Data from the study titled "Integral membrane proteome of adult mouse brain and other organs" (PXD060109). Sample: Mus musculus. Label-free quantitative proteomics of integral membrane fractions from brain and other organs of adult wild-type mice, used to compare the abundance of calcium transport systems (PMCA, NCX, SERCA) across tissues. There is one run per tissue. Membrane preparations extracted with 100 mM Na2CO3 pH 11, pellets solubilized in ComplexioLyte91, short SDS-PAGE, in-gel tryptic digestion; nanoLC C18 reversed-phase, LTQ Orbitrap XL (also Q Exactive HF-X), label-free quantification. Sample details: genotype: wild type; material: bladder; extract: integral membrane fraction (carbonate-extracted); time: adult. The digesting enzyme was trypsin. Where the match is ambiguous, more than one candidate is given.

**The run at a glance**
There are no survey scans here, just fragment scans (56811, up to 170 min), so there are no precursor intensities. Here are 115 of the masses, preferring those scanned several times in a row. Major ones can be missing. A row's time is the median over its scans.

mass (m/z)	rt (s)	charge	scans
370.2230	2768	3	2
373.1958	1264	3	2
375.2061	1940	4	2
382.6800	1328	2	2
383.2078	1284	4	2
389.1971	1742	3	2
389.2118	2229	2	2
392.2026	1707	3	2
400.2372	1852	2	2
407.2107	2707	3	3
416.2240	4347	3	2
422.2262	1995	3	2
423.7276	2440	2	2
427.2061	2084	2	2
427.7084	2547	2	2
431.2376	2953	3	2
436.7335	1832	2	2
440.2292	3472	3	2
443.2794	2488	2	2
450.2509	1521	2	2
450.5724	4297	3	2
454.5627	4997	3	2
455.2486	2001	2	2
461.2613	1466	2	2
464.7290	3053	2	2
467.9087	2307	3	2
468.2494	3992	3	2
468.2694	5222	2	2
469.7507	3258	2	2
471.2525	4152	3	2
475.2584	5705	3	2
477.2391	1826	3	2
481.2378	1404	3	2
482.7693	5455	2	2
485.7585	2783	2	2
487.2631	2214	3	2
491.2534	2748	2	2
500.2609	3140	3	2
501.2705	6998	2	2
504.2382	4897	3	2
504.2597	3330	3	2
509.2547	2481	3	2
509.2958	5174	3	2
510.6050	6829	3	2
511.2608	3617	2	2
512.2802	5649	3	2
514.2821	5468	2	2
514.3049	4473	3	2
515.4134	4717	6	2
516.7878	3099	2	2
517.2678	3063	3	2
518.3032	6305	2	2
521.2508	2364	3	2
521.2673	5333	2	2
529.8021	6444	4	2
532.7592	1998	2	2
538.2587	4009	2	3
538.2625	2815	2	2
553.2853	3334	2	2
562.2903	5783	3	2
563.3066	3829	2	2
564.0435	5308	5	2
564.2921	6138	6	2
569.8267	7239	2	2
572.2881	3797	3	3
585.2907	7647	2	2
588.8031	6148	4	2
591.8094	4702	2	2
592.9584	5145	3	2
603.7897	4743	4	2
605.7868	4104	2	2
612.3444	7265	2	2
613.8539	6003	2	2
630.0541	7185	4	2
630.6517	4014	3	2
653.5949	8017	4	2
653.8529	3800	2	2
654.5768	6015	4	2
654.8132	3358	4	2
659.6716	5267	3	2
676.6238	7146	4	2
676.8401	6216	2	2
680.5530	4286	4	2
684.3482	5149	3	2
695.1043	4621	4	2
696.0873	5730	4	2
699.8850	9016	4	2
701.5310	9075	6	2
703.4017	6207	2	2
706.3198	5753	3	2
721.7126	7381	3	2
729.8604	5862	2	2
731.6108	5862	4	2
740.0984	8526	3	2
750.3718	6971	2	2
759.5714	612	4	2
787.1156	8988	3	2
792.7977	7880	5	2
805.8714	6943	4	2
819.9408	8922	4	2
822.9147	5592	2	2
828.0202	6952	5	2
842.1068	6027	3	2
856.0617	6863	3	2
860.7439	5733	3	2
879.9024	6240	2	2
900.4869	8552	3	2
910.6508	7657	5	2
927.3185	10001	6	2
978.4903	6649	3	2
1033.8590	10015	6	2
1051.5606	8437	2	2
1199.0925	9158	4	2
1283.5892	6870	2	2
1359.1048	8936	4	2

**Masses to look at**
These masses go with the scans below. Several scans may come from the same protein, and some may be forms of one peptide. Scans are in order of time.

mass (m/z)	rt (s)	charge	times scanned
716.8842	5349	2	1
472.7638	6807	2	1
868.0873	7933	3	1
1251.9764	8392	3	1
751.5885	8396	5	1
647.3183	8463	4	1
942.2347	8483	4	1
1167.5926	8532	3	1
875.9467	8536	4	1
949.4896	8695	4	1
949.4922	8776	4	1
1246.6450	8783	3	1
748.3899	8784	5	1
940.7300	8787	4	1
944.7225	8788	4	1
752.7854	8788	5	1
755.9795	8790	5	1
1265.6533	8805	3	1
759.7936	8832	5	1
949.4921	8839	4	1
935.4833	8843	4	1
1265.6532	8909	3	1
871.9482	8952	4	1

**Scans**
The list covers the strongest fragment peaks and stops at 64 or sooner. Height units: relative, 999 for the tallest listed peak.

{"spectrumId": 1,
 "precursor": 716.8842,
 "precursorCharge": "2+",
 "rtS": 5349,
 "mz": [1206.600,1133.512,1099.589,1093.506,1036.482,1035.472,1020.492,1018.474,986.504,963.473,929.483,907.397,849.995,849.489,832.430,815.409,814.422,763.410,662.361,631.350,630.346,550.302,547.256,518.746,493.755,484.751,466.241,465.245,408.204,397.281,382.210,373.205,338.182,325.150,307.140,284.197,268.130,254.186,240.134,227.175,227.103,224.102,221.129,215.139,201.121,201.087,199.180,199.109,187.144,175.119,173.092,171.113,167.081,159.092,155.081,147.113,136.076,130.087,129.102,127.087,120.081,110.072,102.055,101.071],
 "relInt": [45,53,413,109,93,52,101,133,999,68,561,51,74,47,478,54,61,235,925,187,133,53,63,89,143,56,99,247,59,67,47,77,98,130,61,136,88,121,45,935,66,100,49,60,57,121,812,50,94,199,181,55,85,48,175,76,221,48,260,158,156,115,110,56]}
Fragment assignments: y1 175.119, y2 338.182, y3 466.241, y5 662.361, y6 763.410, y6^2+ 382.210, y8 1036.482, y8^2+ 518.746, y9 1093.506, y9^2+ 547.256, y10 1206.600, b2 227.175, b4 397.281, y6-H2O^2+ 373.205, y8-H2O 1018.474, a2 199.180, LLG internal 284.197, imm Q 101.071, imm Y 136.076
Putative peptide: LLLGP[+15.9949]C[+57.0215]TPVQYR (favoured, 75%); or none of these (outside chance, 25%)

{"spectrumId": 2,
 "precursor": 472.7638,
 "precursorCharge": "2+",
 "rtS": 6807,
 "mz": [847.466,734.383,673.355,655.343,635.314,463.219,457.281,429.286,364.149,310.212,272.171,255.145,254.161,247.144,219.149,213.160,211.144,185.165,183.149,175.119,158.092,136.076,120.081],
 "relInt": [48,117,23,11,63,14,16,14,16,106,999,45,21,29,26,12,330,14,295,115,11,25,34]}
Fragment assignments: y1 175.119, y2 272.171, y5 635.314, y6 734.383, y7 847.466, b2 211.144, b3 310.212, b4 457.281, b6 673.355, y1-NH3 158.092, y2-H2O 254.161, y2-NH3 255.145, b6-H2O 655.343, a2 183.149, a4 429.286, LV-CO internal 185.165, LV internal 213.160, VF-CO internal 219.149, VF internal 247.144, FTD internal 364.149, VFTD internal 463.219, imm F 120.081
Putative peptide: PLVFTDPR (secure, 99%)

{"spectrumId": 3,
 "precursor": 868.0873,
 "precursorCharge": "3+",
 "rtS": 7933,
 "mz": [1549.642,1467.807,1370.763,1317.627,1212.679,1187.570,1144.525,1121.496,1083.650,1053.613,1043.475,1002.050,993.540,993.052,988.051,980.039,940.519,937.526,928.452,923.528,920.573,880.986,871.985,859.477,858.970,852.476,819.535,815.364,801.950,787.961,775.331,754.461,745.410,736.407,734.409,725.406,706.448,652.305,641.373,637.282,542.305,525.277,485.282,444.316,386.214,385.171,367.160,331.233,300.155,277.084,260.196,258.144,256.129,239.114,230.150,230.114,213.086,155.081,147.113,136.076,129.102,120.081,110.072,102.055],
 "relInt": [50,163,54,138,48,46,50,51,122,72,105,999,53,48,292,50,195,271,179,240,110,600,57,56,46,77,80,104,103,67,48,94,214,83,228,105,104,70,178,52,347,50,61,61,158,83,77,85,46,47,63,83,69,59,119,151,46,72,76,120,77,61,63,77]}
Fragment assignments: y2 230.114, y3 386.214, y4 485.282, y5 542.305, y6 641.373, y7 754.461, y9 940.519, y10 1053.613, b2 239.114, b6 652.305, b7 815.364, b8 928.452, b9 1043.475, b10 1144.525, b13 1549.642, b13^2+ 775.331, y2-NH3 213.086, y5-NH3 525.277, b11-H2O^2+ 637.282, IAD internal 300.155, imm E 102.055, imm H 110.072, imm Y 136.076
Putative peptide: HTIQGDYIDTM[+15.9949]EEIADLVGVRPN (secure, 99%)

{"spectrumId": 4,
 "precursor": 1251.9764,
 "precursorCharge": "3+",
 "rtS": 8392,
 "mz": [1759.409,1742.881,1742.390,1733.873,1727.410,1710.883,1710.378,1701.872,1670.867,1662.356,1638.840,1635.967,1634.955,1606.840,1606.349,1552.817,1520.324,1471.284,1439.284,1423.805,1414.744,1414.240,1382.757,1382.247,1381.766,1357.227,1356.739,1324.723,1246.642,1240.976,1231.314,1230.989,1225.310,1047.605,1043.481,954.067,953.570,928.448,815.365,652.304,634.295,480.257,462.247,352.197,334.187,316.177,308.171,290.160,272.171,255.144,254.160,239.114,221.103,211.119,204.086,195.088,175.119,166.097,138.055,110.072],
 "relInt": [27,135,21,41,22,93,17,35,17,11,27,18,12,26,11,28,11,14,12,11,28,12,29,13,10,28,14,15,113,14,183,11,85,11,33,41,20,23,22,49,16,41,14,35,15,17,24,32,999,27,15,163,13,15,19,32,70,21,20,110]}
Relative to scan 3, the neutral mass is about 1151.67 Da heavier. Shared peaks include scan 3's b2, b6, b7, b8 and b9. Moved by the same mass: scan 3's y2 to 1381.766 (y12 here).
Fragment assignments: y1 175.119, y2 272.171, y12 1381.766, y17^2+ 953.570, y30^2+ 1701.872, b2 239.114, b3 352.197, b4 480.257, b6 652.304, b7 815.365, b8 928.448, b9 1043.481, y2-H2O 254.160, y2-NH3 255.144, b2-H2O 221.103, b3-H2O 334.187, b4-H2O 462.247, b6-H2O 634.295, a2 211.119, imm H 110.072, y17^2+ iso1 954.067
Putative peptide: HTIQGDYIDTM[+15.9949]EEIADLVGVRPNILPLVFTDPR (probable, 90%)

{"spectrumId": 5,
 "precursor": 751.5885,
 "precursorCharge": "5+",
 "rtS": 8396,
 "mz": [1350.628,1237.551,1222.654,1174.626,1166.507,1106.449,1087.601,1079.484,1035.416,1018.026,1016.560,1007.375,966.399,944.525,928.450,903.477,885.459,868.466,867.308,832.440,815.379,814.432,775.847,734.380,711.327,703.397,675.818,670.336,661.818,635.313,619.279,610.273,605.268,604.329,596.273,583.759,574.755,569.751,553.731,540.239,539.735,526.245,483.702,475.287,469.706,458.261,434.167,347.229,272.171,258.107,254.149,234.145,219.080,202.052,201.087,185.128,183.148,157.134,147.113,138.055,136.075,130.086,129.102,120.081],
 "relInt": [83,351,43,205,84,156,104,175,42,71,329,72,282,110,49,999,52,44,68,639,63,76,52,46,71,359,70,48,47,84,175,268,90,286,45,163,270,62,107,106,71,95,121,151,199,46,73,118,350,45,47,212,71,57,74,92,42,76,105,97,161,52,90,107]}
Compared with scan 2, the neutral mass is about 2809.39 Da heavier. The peaks in common include that scan's y2, y5 and y6.
Fragment assignments: y2 272.171, y5 635.313, y6 734.380, y8 944.525, b8 928.450, imm F 120.081, imm Y 136.075
Putative peptide: HTIQGDYIDTM[+15.9949]EEIADLVGVRPNILPLVFTDPR (uncertain, 60%); or none of these (uncertain, 40%)
Further peaks fit a co-eluting peptide: AM[+15.9949]DFDRDVLSALAEVEQLSK (3+), giving y1 147.113, b2 219.080, y2 234.145, y3 347.229, y4 475.287, y5 604.329, y6 703.397, y7 832.440, y8 903.477, b8 966.399, y9 1016.560, b9 1079.484, y10 1087.601, b10 1166.507, y11 1174.626, b11 1237.551, b12 1350.628

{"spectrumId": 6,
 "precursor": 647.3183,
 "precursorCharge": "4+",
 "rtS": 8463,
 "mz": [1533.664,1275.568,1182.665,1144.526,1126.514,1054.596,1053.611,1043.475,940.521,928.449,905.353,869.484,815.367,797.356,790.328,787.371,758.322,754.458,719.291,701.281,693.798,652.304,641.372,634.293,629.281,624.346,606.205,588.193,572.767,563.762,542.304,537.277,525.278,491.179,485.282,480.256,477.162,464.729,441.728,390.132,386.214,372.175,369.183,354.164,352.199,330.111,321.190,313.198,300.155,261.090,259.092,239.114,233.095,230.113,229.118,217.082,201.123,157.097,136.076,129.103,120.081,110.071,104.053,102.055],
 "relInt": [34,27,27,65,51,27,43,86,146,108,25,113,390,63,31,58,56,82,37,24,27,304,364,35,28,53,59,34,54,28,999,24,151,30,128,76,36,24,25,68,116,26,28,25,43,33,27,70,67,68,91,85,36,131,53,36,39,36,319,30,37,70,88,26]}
Relative to scan 3, the neutral mass is about 16.00 Da lighter. Shared peaks include scan 3's y2, y3, y4, y5, y6, y7, y9 and y10. Shifted by that mass: that scan's b13 to 1533.664.
Fragment assignments: y2 230.113, y3 386.214, y4 485.282, y5 542.304, y6 641.372, y6^2+ 321.190, y7 754.458, y8 869.484, y9 940.521, y10 1053.611, b2 239.114, b3 352.199, b4 480.256, b5 537.277, b6 652.304, b7 815.367, b8 928.449, b8^2+ 464.729, b9 1043.475, b10 1144.526, b10^2+ 572.767, b11 1275.568, b13 1533.664, y5-NH3 525.278, y6-NH3 624.346, b6-H2O 634.293, b7-H2O 797.356, b10-H2O 1126.514, b10-H2O^2+ 563.762, b11-H2O^2+ 629.281, b12-H2O^2+ 693.798, b13-H2O^2+ 758.322, a7 787.371, VG-CO internal 129.103, VG internal 157.097, ID-CO internal 201.123, DT internal 217.082, ID internal 229.118, TM internal 233.095, EE internal 259.092, ME internal 261.090, IAD internal 300.155, GVR internal 313.198, EEI-H2O internal 354.164, EEI internal 372.175, MEE internal 390.132, DTME internal 477.162, TMEE internal 491.179, imm E 102.055, imm M 104.053, imm H 110.071, imm Y 136.076
Putative peptide: HTIQGDYIDTMEEIADLVGVRPN (secure, 99%)

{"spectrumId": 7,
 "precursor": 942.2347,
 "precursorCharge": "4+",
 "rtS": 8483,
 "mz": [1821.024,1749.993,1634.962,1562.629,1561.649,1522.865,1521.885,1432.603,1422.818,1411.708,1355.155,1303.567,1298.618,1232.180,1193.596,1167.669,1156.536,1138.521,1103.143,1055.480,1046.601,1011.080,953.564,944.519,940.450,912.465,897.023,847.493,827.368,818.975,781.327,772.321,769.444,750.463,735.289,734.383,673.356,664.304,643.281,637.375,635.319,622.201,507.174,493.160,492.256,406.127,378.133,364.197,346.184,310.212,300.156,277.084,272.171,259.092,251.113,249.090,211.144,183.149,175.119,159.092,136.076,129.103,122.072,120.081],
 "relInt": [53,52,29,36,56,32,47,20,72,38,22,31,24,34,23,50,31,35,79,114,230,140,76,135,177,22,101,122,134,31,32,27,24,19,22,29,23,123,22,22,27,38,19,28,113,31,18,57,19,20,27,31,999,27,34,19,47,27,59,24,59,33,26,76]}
Against scan 4, the neutral mass is about 12.00 Da heavier. The peaks in common include scan 4's y1, y2 and y17^2+.
Fragment assignments: y1 175.119, y2 272.171, y5 635.319, y6 734.383, y8 944.519, y13^2+ 769.444, y14^2+ 818.975, y15^2+ 847.493, y16^2+ 897.023, y17^2+ 953.564, y18^2+ 1011.080, y19^2+ 1046.601, y20^2+ 1103.143, y21^2+ 1167.669, y22^2+ 1232.180, b11 1303.567, b12 1432.603, b13 1561.649, b13^2+ 781.327, b23^2+ 1298.618, b24^2+ 1355.155, b25^2+ 1411.708, b11-H2O^2+ 643.281, b13-H2O^2+ 772.321, LP-CO internal 183.149, LP internal 211.144, EE internal 259.092, IAD internal 300.156, PLV internal 310.212, PLVFTD internal 673.356, imm F 120.081, imm Y 136.076
Putative peptide: [+27.9949]-HTIQGDYIDTMEEIADLVGVRPNILPLVFTDPR (uncertain, 60%); or HT[+27.9949]IQGDYIDTMEEIADLVGVRPNILPLVFTDPR (outside chance, 15%); or HTIQGDYIDT[+27.9949]MEEIADLVGVRPNILPLVFTDPR (outside chance, 10%); or none of these (outside chance, 15%)
Too few site-determining ions to place the modification firmly.

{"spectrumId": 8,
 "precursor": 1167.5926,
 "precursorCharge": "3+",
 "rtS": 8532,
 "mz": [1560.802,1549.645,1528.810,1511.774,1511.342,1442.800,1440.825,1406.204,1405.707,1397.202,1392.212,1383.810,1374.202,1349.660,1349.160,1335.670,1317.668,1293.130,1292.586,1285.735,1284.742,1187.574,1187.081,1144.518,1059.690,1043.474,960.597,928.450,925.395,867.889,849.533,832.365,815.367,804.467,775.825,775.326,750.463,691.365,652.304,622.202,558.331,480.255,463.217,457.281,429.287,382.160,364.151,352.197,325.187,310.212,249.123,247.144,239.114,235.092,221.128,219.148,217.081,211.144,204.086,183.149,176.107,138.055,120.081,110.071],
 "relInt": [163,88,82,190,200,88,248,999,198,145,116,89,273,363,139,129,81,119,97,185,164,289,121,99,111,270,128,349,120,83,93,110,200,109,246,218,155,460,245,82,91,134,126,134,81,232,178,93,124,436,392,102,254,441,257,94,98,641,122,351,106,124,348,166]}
Against scan 4, this peptide measures about 253.15 Da lighter. Recurring here: scan 4's b2, b3, b4, b6, b7, b8 and b9.
Fragment assignments: y2 235.092, y3 382.160, y6 691.365, y12 1383.810, y13 1440.825, b2 239.114, b3 352.197, b4 480.255, b6 652.304, b7 815.367, b8 928.450, b9 1043.474, b10 1144.518, b13 1549.645, b13^2+ 775.326, b21^2+ 1187.081, b24^2+ 1349.160, b25^2+ 1405.707, y2-H2O 217.081, y3-H2O 364.151, y4-H2O 463.217, b25-NH3^2+ 1397.202, PLV internal 310.212, PNI internal 325.187, PLVF internal 457.281, PLVFT internal 558.331, imm H 110.071, imm F 120.081, b13^2+ iso1 775.825, b21^2+ iso1 1187.574, b24^2+ iso1 1349.660
Putative peptide: HTIQGDYIDTM[+15.9949]EEIADLVGVRPNILPLVFTD (secure, 99%)

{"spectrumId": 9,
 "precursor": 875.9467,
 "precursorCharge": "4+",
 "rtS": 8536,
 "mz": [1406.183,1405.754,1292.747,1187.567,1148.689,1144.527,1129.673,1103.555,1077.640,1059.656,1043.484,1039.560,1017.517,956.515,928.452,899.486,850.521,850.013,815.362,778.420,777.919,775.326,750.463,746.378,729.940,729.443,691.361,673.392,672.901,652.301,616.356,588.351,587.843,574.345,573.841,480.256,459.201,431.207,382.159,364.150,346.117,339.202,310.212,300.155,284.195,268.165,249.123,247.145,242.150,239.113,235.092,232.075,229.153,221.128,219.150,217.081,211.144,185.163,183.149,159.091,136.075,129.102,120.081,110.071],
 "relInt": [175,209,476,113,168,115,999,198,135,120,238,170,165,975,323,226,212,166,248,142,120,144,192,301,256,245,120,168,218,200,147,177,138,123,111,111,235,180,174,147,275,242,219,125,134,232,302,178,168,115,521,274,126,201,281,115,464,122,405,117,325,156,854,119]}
Same neutral mass as scan 8, in a different charge state and at about the same time. The peaks in common include scan 8's b7, b8, b9, b10, b13^2+, y2, y3 and y6.
Fragment assignments: y2 235.092, y3 382.159, y6 691.361, b2 239.113, b4 480.256, b6 652.301, b7 815.362, b8 928.452, b9 1043.484, b10 1144.527, b13^2+ 775.326, y2-H2O 217.081, y3-H2O 364.150, IAD internal 300.155, PLV internal 310.212, imm H 110.071, imm F 120.081, imm Y 136.075
Putative peptide: HTIQGDYIDTM[+15.9949]EEIADLVGVRPNILPLVFTD (probable, 85%); or none of these (outside chance, 15%)

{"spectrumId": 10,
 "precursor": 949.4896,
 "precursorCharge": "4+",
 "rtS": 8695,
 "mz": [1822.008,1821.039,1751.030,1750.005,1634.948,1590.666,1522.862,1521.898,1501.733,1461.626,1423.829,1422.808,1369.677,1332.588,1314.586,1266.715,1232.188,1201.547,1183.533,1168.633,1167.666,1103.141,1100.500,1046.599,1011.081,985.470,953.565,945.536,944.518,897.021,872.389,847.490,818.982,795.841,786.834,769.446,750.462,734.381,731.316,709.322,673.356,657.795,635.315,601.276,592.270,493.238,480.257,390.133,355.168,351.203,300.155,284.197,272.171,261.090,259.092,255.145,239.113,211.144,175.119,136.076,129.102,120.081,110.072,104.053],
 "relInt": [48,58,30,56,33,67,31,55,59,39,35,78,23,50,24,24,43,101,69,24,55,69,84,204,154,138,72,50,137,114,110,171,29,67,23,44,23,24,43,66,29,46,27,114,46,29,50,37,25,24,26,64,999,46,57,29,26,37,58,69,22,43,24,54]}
Relative to scan 4, this peptide measures about 41.02 Da heavier. Recurring here: scan 4's b2, b4, y1, y2 and y17^2+.
Fragment assignments: y1 175.119, y2 272.171, y5 635.315, y6 734.381, y8 944.518, y13^2+ 769.446, y14^2+ 818.982, y15^2+ 847.490, y16^2+ 897.021, y17^2+ 953.565, y18^2+ 1011.081, y19^2+ 1046.599, y20^2+ 1103.141, y21^2+ 1167.666, y22^2+ 1232.188, b2 239.113, b4 480.257, b6 709.322, b6^2+ 355.168, b7 872.389, b8 985.470, b8^2+ 493.238, b9 1100.500, b10 1201.547, b10^2+ 601.276, b11 1332.588, b12 1461.626, b12^2+ 731.316, b13 1590.666, b13^2+ 795.841, b24^2+ 1369.677, y2-NH3 255.145, y11-H2O 1266.715, b10-H2O 1183.533, b10-H2O^2+ 592.270, b11-H2O 1314.586, b11-H2O^2+ 657.795, b13-H2O^2+ 786.834, LP internal 211.144, EE internal 259.092, ME internal 261.090, IAD internal 300.155, MEE internal 390.133, PLVFTD internal 673.356, imm M 104.053, imm H 110.072, imm F 120.081, imm Y 136.076
Putative peptide: HTIQGD[+57.0215]YIDTMEEIADLVGVRPNILPLVFTDPR (favoured, 70%); or none of these (outside chance, 30%)

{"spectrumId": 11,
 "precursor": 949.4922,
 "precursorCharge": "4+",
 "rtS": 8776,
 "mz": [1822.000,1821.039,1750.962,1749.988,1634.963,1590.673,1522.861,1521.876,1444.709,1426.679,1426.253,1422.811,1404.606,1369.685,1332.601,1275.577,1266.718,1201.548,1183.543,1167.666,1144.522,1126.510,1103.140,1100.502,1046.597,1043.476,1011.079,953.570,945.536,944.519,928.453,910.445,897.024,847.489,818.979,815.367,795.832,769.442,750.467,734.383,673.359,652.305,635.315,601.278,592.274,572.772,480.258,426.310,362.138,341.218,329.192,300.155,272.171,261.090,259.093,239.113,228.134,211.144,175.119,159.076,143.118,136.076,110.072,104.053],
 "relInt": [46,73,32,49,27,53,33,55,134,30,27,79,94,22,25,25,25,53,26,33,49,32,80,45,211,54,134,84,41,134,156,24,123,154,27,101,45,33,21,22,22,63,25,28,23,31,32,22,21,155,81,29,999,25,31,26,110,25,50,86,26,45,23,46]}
Fragment assignments: y1 175.119, y2 272.171, y5 635.315, y6 734.383, y8 944.519, y13^2+ 769.442, y14^2+ 818.979, y15^2+ 847.489, y16^2+ 897.024, y17^2+ 953.570, y18^2+ 1011.079, y19^2+ 1046.597, y20^2+ 1103.140, y21^2+ 1167.666, b2 239.113, b4 480.258, b6 652.305, b7 815.367, b8 928.453, b9 1100.502, b10 1201.548, b10^2+ 601.278, b13 1590.673, b13^2+ 795.832, b24^2+ 1369.685, y11-H2O 1266.718, b8-H2O 910.445, b10-H2O 1183.543, b10-H2O^2+ 592.274, LP internal 211.144, NI internal 228.134, EE internal 259.093, ME internal 261.090, IAD internal 300.155, NIL internal 341.218, TME internal 362.138, PLVFTD internal 673.359, imm M 104.053, imm H 110.072, imm Y 136.076
Putative peptide: HTIQGDYID[+57.0215]TMEEIADLVGVRPNILPLVFTDPR (uncertain, 40%); or HTIQGDYIDTMEE[+57.0215]IADLVGVRPNILPLVFTDPR (outside chance, 20%); or HTIQGDYIDTME[+57.0215]EIADLVGVRPNILPLVFTDPR (outside chance, 15%); or none of these (outside chance, 25%)
Too few site-determining ions to place the modification firmly.

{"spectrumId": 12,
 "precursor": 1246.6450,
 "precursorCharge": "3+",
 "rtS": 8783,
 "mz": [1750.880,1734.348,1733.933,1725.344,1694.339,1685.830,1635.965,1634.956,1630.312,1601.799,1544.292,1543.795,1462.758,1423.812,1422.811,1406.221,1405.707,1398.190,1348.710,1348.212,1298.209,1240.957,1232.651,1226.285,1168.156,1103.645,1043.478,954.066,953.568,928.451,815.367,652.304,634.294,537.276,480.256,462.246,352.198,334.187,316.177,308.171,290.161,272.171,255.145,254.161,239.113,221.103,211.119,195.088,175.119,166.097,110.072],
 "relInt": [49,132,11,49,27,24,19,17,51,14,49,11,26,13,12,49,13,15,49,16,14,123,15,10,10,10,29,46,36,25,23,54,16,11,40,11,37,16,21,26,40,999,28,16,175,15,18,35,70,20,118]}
Compared with scan 4, the neutral mass is about 15.99 Da lighter. Recurring here: scan 4's b4, b6, b7, b8, b9, y1, y2 and y17^2+.
Fragment assignments: y1 175.119, y2 272.171, y17^2+ 953.568, b2 239.113, b3 352.198, b4 480.256, b5 537.276, b6 652.304, b7 815.367, b8 928.451, b9 1043.478, y2-H2O 254.161, y2-NH3 255.145, b2-H2O 221.103, b3-H2O 334.187, b4-H2O 462.246, b6-H2O 634.294, a2 211.119, p-NH3^3+ 1240.957, imm H 110.072, y17^2+ iso1 954.066
Putative peptide: HTIQGDYIDTMEEIADLVGVRPNILPLVFTDPR (probable, 90%)

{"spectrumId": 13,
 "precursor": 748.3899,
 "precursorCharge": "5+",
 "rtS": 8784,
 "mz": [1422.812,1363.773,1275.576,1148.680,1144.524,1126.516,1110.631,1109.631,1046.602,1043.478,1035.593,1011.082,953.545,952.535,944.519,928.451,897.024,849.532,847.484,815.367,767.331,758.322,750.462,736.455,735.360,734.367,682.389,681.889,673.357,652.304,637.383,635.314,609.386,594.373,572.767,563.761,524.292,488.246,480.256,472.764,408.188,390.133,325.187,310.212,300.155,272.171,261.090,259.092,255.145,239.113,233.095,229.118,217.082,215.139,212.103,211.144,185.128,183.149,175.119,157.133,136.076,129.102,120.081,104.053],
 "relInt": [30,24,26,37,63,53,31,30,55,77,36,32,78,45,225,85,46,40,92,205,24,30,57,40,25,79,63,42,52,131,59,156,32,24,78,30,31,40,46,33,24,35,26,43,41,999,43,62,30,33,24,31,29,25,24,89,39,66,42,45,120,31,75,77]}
Same neutral mass as scan 12, in a different charge state and at about the same time. Shared peaks include that scan's b2, b4, b6, b7, b8, b9, y1 and y2.
Fragment assignments: y1 175.119, y2 272.171, y4 488.246, y5 635.314, y8 944.519, y8^2+ 472.764, y15^2+ 847.484, y16^2+ 897.024, y18^2+ 1011.082, y19^2+ 1046.602, b2 239.113, b4 480.256, b6 652.304, b7 815.367, b7^2+ 408.188, b8 928.451, b9 1043.478, b10 1144.524, b10^2+ 572.767, b11 1275.576, b13^2+ 767.331, y2-NH3 255.145, y12-H2O 1363.773, y12-H2O^2+ 682.389, b10-H2O 1126.516, b10-H2O^2+ 563.761, b13-H2O^2+ 758.322, IA-CO internal 157.133, LP-CO internal 183.149, IA internal 185.128, LP internal 211.144, PN internal 212.103, TI internal 215.139, DT internal 217.082, ID internal 229.118, TM internal 233.095, EE internal 259.092, ME internal 261.090, IAD internal 300.155, PLV internal 310.212, PNI internal 325.187, MEE internal 390.133, PLVFTD internal 673.357, imm M 104.053, imm F 120.081, imm Y 136.076
Putative peptide: HTIQGDYIDTMEEIADLVGVRPNILPLVFTDPR (secure, 99%)

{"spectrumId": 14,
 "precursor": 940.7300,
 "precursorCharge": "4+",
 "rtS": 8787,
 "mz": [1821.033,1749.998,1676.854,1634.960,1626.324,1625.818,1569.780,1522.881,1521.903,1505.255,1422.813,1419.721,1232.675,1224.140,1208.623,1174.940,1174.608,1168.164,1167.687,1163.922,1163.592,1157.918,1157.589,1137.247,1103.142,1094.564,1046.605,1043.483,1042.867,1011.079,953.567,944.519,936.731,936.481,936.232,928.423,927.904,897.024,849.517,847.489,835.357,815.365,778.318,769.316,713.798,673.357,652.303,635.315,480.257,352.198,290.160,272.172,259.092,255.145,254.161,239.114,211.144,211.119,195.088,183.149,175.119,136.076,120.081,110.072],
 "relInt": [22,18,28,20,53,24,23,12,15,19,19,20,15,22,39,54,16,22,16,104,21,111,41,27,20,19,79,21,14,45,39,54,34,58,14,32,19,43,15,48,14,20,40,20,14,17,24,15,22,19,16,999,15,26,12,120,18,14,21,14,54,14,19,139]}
Compared with scan 12, this peptide measures about 21.98 Da heavier. Recurring here: that scan's b3, b4, b6, b7, b9, y1, y2 and y17^2+.
Fragment assignments: y1 175.119, y2 272.172, y5 635.315, y8 944.519, y15^2+ 847.489, y16^2+ 897.024, y17^2+ 953.567, y18^2+ 1011.079, y19^2+ 1046.605, y20^2+ 1103.142, y31^3+ 1174.608, b2 239.114, b3 352.198, b4 480.257, b6 652.303, b7 815.365, b9 1043.483, b12^2+ 713.798, b13^2+ 778.318, b16^2+ 927.904, b31^3+ 1163.592, y2-H2O 254.161, y2-NH3 255.145, b13-H2O^2+ 769.316, b27-NH3^2+ 1505.255, a2 211.119, p-H2O^4+ 936.232, p-NH3^4+ 936.481, LP-CO internal 183.149, LP internal 211.144, PLVFTD internal 673.357, imm H 110.072, imm F 120.081, imm Y 136.076, p-NH3^4+ iso1 936.731, y31^3+ iso1 1174.940
Putative peptide: HTIQGDYIDTMEEIADLVGVRPNILPLVFTDPR + a sodium ion in place of a proton (+21.982 Da) (site open) (probable, 90%)

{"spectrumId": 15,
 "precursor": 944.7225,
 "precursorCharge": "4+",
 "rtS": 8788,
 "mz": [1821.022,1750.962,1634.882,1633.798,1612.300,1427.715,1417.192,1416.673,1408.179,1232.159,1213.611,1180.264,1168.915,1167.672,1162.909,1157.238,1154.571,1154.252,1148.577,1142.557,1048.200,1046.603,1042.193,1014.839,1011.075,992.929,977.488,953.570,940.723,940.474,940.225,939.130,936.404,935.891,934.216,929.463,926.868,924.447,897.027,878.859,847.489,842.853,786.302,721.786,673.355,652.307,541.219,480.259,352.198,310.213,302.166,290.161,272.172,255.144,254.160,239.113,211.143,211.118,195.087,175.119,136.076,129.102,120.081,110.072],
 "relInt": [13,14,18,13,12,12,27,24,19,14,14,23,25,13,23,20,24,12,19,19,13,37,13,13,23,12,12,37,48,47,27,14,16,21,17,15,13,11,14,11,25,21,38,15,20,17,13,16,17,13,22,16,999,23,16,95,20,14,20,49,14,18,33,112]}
Relative to scan 12, the neutral mass is about 37.95 Da heavier. The peaks in common include scan 12's b2, b3, b4, b6, y1, y2 and y17^2+.
Fragment assignments: y1 175.119, y2 272.172, y15^2+ 847.489, y16^2+ 897.027, y17^2+ 953.570, y18^2+ 1011.075, y19^2+ 1046.603, y21^2+ 1167.672, y27^3+ 1042.193, y32^3+ 1213.611, b2 239.113, b3 352.198, b4 480.259, b6 652.307, b9^2+ 541.219, b12^2+ 721.786, b13^2+ 786.302, b14^2+ 842.853, b16^2+ 935.891, b25^2+ 1416.673, b27^3+ 1014.839, b31^3+ 1168.915, y2-H2O 254.160, y2-NH3 255.144, b16-H2O^2+ 926.868, b25-NH3^2+ 1408.179, a2 211.118, p-H2O^4+ 940.225, p-NH3^4+ 940.474, LP internal 211.143, PLV internal 310.213, PLVFTD internal 673.355, imm H 110.072, imm F 120.081, imm Y 136.076, p-NH3^4+ iso1 940.723
Putative peptide: HTIQGDYIDTMEEIADLVGVRPNILPLVFTDPR, carrying a calcium ion in place of two protons (+37.947 Da) at an undetermined site (probable, 90%)

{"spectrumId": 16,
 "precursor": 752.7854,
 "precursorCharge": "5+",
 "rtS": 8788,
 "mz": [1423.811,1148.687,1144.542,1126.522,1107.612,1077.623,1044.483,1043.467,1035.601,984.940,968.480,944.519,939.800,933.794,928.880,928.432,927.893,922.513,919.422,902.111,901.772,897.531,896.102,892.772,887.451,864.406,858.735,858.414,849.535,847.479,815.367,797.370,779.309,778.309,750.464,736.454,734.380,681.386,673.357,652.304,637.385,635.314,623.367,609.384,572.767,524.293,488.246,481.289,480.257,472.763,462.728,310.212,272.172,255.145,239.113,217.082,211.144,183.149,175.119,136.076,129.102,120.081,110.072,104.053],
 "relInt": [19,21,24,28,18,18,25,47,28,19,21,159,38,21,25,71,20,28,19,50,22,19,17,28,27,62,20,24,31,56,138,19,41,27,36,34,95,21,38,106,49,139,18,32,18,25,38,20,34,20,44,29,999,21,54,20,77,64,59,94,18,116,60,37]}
The same neutral mass as scan 14, at another charge and at about the same time. Recurring here: scan 14's b4, b6, b7, b16^2+, y1, y2, y5 and y8.
Fragment assignments: y1 175.119, y2 272.172, y4 488.246, y5 635.314, y6 734.380, y8 944.519, y8^2+ 472.763, b2 239.113, b4 480.257, b6 652.304, b7 815.367, b10^2+ 572.767, b16^2+ 927.893, b24^3+ 901.772, y2-NH3 255.145, b10-H2O 1126.522, LP-CO internal 183.149, LP internal 211.144, DT internal 217.082, PLV internal 310.212, RPNI internal 481.289, PLVFTD internal 673.357, imm M 104.053, imm H 110.072, imm F 120.081, imm Y 136.076, b24^3+ iso1 902.111
Putative peptide: HTIQGDYIDTMEEIADLVGVRPNILPLVFTDPR with a sodium ion in place of a proton (+21.982 Da) (unlocalised) (probable, 90%)

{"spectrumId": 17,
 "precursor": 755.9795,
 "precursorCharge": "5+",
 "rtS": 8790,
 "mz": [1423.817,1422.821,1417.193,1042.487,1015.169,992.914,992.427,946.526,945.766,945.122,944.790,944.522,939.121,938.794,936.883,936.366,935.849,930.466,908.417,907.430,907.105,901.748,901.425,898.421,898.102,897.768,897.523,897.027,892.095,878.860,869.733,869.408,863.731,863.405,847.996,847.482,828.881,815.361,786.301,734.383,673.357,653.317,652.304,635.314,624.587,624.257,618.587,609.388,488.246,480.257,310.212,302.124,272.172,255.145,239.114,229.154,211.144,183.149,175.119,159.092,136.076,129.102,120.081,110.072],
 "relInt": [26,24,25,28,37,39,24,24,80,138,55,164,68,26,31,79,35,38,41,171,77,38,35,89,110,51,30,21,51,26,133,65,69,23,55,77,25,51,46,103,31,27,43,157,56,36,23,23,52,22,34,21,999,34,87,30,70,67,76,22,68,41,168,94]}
Fragment assignments: y1 175.119, y2 272.172, y4 488.246, y5 635.314, y6 734.383, y8 944.522, y16^2+ 897.027, b2 239.114, b4 480.257, b6 652.304, b7 815.361, b13^2+ 786.301, b17^2+ 992.427, b23^3+ 869.408, b24^3+ 907.105, b25^3+ 944.790, y2-NH3 255.145, LP-CO internal 183.149, LP internal 211.144, PLV internal 310.212, PLVFTD internal 673.357, imm H 110.072, imm F 120.081, imm Y 136.076, y16^2+ iso1 897.523, b25^3+ iso1 945.122
Putative peptide: HTIQGDYIDTMEEIADLVGVRPNILPLVFTDPR with a calcium ion in place of two protons (+37.947 Da); the site is not settled (uncertain, 40%); or none of these (uncertain, 60%)

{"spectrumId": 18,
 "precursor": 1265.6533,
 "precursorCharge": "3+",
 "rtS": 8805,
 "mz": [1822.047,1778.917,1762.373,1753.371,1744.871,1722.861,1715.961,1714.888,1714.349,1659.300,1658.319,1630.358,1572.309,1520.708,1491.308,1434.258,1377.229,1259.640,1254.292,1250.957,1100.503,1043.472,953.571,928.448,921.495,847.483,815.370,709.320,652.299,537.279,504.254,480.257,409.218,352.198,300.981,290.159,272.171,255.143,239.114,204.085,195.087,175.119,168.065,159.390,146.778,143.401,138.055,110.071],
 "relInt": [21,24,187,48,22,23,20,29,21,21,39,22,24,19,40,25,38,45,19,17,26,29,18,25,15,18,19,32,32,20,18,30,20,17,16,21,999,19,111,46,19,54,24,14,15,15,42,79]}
Fragment assignments: y1 175.119, y2 272.171, y7 847.483, y17^2+ 953.571, y25^2+ 1434.258, y27^2+ 1572.309, y31^2+ 1778.917, b2 239.114, b3 352.198, b4 480.257, b5 537.279, b6 652.299, b7 815.370, b8 928.448, b9 1100.503, b31^2+ 1762.373, y2-NH3 255.143, b31-H2O^2+ 1753.371, p-H2O^3+ 1259.640, imm H 110.071
Putative peptide: HTIQGDYID[+57.0215]TMEEIADLVGVRPNILPLVFTDPR (outside chance, 10%); or HTIQGDYIDTMEEIAD[+57.0215]LVGVRPNILPLVFTDPR (outside chance, 10%); or HTIQGDYIDTME[+57.0215]EIADLVGVRPNILPLVFTDPR (outside chance, 5%); or HTIQGDYIDTMEE[+57.0215]IADLVGVRPNILPLVFTDPR (outside chance, 5%); or none of these (favoured, 70%)
Too few site-determining ions to place the modification firmly.

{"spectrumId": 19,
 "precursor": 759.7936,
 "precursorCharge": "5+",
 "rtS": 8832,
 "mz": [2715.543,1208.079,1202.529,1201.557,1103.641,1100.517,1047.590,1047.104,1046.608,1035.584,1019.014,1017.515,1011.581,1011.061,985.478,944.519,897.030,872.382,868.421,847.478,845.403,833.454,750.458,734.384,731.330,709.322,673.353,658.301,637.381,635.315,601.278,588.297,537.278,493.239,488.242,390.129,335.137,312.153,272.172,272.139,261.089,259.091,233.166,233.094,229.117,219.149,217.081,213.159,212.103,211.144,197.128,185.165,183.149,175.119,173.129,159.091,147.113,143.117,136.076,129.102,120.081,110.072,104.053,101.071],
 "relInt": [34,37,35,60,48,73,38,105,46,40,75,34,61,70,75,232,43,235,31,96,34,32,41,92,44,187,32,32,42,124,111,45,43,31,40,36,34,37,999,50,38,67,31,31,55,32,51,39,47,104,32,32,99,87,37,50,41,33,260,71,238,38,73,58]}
Fragment assignments: y1 175.119, y2 272.172, y4 488.242, y5 635.315, y6 734.384, y7 847.478, y8 944.519, y16^2+ 897.030, y18^2+ 1011.061, y19^2+ 1046.608, b4 537.278, b6 709.322, b7 872.382, b8 985.478, b8^2+ 493.239, b9 1100.517, b10 1201.557, b10^2+ 601.278, b12^2+ 731.330, LP-CO internal 183.149, LV-CO internal 185.165, LP internal 211.144, PN internal 212.103, LV internal 213.159, DT internal 217.081, ID internal 229.117, TM internal 233.094, EE internal 259.091, ME internal 261.089, PLVFTD internal 673.353, imm Q 101.071, imm M 104.053, imm H 110.072, imm F 120.081, imm Y 136.076, y19^2+ iso1 1047.104
Putative peptide: H[+57.0215]TIQGDYIDTMEEIADLVGVRPNILPLVFTDPR (outside chance, 35%); or [+57.0215]-HTIQGDYIDTMEEIADLVGVRPNILPLVFTDPR (outside chance, 30%); or HTIQGD[+57.0215]YIDTMEEIADLVGVRPNILPLVFTDPR (outside chance, 10%); or none of these (outside chance, 25%)
Too few site-determining ions to place the modification firmly.

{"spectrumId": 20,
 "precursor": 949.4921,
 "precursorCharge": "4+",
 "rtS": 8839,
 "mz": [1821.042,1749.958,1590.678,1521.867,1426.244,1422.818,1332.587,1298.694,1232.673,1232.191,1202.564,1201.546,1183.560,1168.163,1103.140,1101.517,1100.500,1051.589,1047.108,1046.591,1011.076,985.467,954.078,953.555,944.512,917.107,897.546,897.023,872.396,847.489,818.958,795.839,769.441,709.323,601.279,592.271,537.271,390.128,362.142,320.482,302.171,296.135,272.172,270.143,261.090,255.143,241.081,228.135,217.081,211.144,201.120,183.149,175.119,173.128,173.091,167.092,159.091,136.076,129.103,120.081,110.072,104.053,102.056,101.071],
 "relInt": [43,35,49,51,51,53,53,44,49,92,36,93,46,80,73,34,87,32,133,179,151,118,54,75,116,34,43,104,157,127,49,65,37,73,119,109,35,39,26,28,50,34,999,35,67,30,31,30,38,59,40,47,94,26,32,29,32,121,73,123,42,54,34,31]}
Fragment assignments: y1 175.119, y2 272.172, y8 944.512, y13^2+ 769.441, y15^2+ 847.489, y16^2+ 897.023, y17^2+ 953.555, y18^2+ 1011.076, y19^2+ 1046.591, y20^2+ 1103.140, y22^2+ 1232.191, b2 296.135, b4 537.271, b6 709.323, b7 872.396, b8 985.467, b9 1100.500, b10 1201.546, b10^2+ 601.279, b11 1332.587, b13 1590.678, b13^2+ 795.839, b25^2+ 1426.244, y2-NH3 255.143, b10-H2O 1183.560, b10-H2O^2+ 592.271, a1 167.092, LP-CO internal 183.149, LP internal 211.144, DT internal 217.081, NI internal 228.135, ME internal 261.090, imm Q 101.071, imm E 102.056, imm M 104.053, imm H 110.072, imm F 120.081, imm Y 136.076
Putative peptide: H[+57.0215]TIQGDYIDTMEEIADLVGVRPNILPLVFTDPR (uncertain, 40%); or [+57.0215]-HTIQGDYIDTMEEIADLVGVRPNILPLVFTDPR (outside chance, 30%); or none of these (outside chance, 30%)
Too few site-determining ions to place the modification firmly.

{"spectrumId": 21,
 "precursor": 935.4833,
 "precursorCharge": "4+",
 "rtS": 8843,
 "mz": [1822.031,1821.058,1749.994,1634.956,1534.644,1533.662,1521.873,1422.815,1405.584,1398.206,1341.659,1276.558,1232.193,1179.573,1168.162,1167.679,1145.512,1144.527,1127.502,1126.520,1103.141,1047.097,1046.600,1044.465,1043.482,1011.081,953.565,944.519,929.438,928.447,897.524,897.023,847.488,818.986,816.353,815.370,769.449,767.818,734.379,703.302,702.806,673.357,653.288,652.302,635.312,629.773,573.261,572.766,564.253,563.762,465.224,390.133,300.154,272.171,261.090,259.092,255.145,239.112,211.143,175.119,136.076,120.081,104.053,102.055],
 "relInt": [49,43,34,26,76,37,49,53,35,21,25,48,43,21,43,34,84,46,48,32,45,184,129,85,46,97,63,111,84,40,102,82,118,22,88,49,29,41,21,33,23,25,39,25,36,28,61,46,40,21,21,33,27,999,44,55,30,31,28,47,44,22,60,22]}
Relative to scan 12, the neutral mass is about 0.99 Da heavier. The peaks in common include scan 12's b2, y1, y2 and y17^2+. Moved by the same mass: scan 12's b6 to 653.288, b7 to 816.353, b8 to 929.438, b9 to 1044.465.
Fragment assignments: y1 175.119, y2 272.171, y5 635.312, y6 734.379, y8 944.519, y13^2+ 769.449, y14^2+ 818.986, y15^2+ 847.488, y16^2+ 897.023, y17^2+ 953.565, y18^2+ 1011.081, y19^2+ 1046.600, y20^2+ 1103.141, y21^2+ 1167.679, y22^2+ 1232.193, b2 239.112, b6 653.288, b7 816.353, b8 929.438, b8^2+ 465.224, b9 1044.465, b10 1145.512, b10^2+ 573.261, b11 1276.558, b12 1405.584, b12^2+ 703.302, b13 1534.644, b13^2+ 767.818, b21^2+ 1179.573, b24^2+ 1341.659, b25^2+ 1398.206, y2-NH3 255.145, b10-H2O 1127.502, b10-H2O^2+ 564.253, b11-H2O^2+ 629.773, b14-H2O^2+ 815.370, b19-NH3^2+ 1043.482, LP internal 211.143, EE internal 259.092, ME internal 261.090, IQ[+0.9840]G internal 300.154, MEE internal 390.133, PLVFTD internal 673.357, imm E 102.055, imm M 104.053, imm F 120.081, imm Y 136.076, y16^2+ iso1 897.524, y19^2+ iso1 1047.097
Putative peptide: HTIQ[+0.9840]GDYIDTMEEIADLVGVRPNILPLVFTDPR (probable, 90%)

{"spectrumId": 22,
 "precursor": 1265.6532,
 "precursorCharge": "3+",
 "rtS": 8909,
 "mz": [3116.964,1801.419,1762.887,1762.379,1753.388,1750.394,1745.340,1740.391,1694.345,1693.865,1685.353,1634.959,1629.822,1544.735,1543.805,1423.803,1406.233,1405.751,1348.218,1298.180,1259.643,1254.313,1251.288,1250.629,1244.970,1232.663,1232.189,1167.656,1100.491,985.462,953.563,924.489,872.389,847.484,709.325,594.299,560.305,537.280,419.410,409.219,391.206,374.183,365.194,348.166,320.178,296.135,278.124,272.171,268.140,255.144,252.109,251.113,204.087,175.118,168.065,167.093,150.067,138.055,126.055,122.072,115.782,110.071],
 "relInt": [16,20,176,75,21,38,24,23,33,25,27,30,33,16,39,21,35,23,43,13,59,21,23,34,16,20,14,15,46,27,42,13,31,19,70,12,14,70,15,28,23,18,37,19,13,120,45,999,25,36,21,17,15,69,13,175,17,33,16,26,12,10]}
Fragment assignments: y1 175.118, y2 272.171, y7 847.484, y17^2+ 953.563, y21^2+ 1167.656, y22^2+ 1232.189, y24^2+ 1348.218, y25^2+ 1405.751, y27^2+ 1543.805, y29^2+ 1629.822, y30^2+ 1693.865, y31^2+ 1750.394, b2 296.135, b3 409.219, b4 537.280, b5 594.299, b6 709.325, b7 872.389, b8 985.462, b9 1100.491, b31^2+ 1762.379, y2-NH3 255.144, y30-NH3^2+ 1685.353, b2-H2O 278.124, b3-H2O 391.206, b31-H2O^2+ 1753.388, a1 167.093, a2 268.140, p-H2O^3+ 1259.643, imm H 110.071, b31^2+ iso1 1762.887
Putative peptide: [+57.0215]-HTIQGDYIDTMEEIADLVGVRPNILPLVFTDPR (outside chance, 20%); or H[+57.0215]TIQGDYIDTMEEIADLVGVRPNILPLVFTDPR (outside chance, 20%); or none of these (uncertain, 60%)
Too few site-determining ions to place the modification firmly.

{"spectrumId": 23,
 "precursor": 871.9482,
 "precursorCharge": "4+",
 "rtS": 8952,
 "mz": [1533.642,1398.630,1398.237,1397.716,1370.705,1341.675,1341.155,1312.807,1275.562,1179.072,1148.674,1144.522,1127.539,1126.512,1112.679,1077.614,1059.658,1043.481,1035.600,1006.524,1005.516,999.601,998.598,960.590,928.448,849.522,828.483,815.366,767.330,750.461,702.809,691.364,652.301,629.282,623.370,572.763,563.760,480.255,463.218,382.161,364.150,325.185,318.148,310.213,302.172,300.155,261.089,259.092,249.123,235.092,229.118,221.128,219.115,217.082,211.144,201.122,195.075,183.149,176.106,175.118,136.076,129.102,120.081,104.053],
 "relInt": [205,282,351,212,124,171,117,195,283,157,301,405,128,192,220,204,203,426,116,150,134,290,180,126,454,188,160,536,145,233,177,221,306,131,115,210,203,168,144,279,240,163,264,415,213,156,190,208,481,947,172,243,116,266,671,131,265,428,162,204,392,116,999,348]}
Compared with scan 8, this peptide measures about 15.99 Da lighter. The peaks in common include that scan's b6, b7, b8, b9, b10, y2, y3 and y6. Shifted by that mass, divided by the ion's charge: that scan's b13 to 1533.642, b13^2+ to 767.330, b21^2+ to 1179.072, b24^2+ to 1341.155, b25^2+ to 1397.716.
Fragment assignments: y2 235.092, y3 382.161, y6 691.364, b4 480.255, b6 652.301, b7 815.366, b8 928.448, b9 1043.481, b10 1144.522, b10^2+ 572.763, b11 1275.562, b12^2+ 702.809, b13 1533.642, b13^2+ 767.330, b21^2+ 1179.072, b24^2+ 1341.155, b25^2+ 1397.716, y2-H2O 217.082, y3-H2O 364.150, y4-H2O 463.218, b6-NH3^2+ 318.148, b10-H2O 1126.512, b10-H2O^2+ 563.760, b11-H2O^2+ 629.282, LP-CO internal 183.149, ID-CO internal 201.122, LP internal 211.144, FT-CO internal 221.128, ID internal 229.118, FT internal 249.123, EE internal 259.092, ME internal 261.089, IAD internal 300.155, PLV internal 310.213, PNI internal 325.185, imm M 104.053, imm F 120.081, imm Y 136.076
Putative peptide: HTIQGDYIDTMEEIADLVGVRPNILPLVFTD (probable, 90%)

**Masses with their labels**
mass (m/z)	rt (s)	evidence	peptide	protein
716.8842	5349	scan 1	LLLGP[+15.9949]C[+57.0215]TPVQYR (uncertain)	Fmo5, if the peptide is right
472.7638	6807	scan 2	PLVFTDPR	Fmo5
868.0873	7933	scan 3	HTIQGDYIDTM[+15.9949]EEIADLVGVRPN	Fmo5
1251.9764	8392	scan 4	HTIQGDYIDTM[+15.9949]EEIADLVGVRPNILPLVFTDPR	Fmo5
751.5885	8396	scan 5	HTIQGDYIDTM[+15.9949]EEIADLVGVRPNILPLVFTDPR (uncertain)	Fmo5, if the peptide is right
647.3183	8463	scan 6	HTIQGDYIDTMEEIADLVGVRPN	Fmo5
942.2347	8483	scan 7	[+27.9949]-HTIQGDYIDTMEEIADLVGVRPNILPLVFTDPR (site uncertain)	Fmo5
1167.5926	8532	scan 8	HTIQGDYIDTM[+15.9949]EEIADLVGVRPNILPLVFTD	Fmo5
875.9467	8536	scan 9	HTIQGDYIDTM[+15.9949]EEIADLVGVRPNILPLVFTD	Fmo5
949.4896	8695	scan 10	HTIQGD[+57.0215]YIDTMEEIADLVGVRPNILPLVFTDPR (uncertain)	Fmo5, if the peptide is right
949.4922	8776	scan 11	HTIQGDYID[+57.0215]TMEEIADLVGVRPNILPLVFTDPR (only a guess)	Fmo5, if the peptide is right
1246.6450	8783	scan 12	HTIQGDYIDTMEEIADLVGVRPNILPLVFTDPR	Fmo5
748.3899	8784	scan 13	HTIQGDYIDTMEEIADLVGVRPNILPLVFTDPR	Fmo5
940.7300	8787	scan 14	HTIQGDYIDTMEEIADLVGVRPNILPLVFTDPR + a sodium ion in place of a proton (+21.982 Da) (site open)	Fmo5
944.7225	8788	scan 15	HTIQGDYIDTMEEIADLVGVRPNILPLVFTDPR with a calcium ion in place of two protons (+37.947 Da) (unlocalised)	Fmo5
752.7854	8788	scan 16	HTIQGDYIDTMEEIADLVGVRPNILPLVFTDPR + a sodium ion in place of a proton (+21.982 Da) (site open)	Fmo5
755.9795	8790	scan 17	HTIQGDYIDTMEEIADLVGVRPNILPLVFTDPR with a calcium ion in place of two protons (+37.947 Da) (unlocalised) (only a guess)	Fmo5, if the peptide is right
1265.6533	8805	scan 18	HTIQGDYID[+57.0215]TMEEIADLVGVRPNILPLVFTDPR (only a guess)	Fmo5, if the peptide is right
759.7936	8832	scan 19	H[+57.0215]TIQGDYIDTMEEIADLVGVRPNILPLVFTDPR (only a guess)	Fmo5, if the peptide is right
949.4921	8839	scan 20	H[+57.0215]TIQGDYIDTMEEIADLVGVRPNILPLVFTDPR (only a guess)	Fmo5, if the peptide is right
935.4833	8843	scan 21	HTIQ[+0.9840]GDYIDTMEEIADLVGVRPNILPLVFTDPR	Fmo5
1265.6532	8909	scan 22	[+57.0215]-HTIQGDYIDTMEEIADLVGVRPNILPLVFTDPR (only a guess)	Fmo5, if the peptide is right
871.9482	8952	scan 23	HTIQGDYIDTMEEIADLVGVRPNILPLVFTD	Fmo5

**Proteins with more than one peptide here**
- Scans 2, 3, 4, 6, 7, 8, 9, 12, 13, 14, 15, 16, 21 and 23: 4 peptides of Flavin-containing monooxygenase 5 (Fmo5, P97872). These scans cover residues 426-458 of its 533 residues. Scans 1, 5, 10, 11, 17, 18, 19, 20 and 22 may belong here too.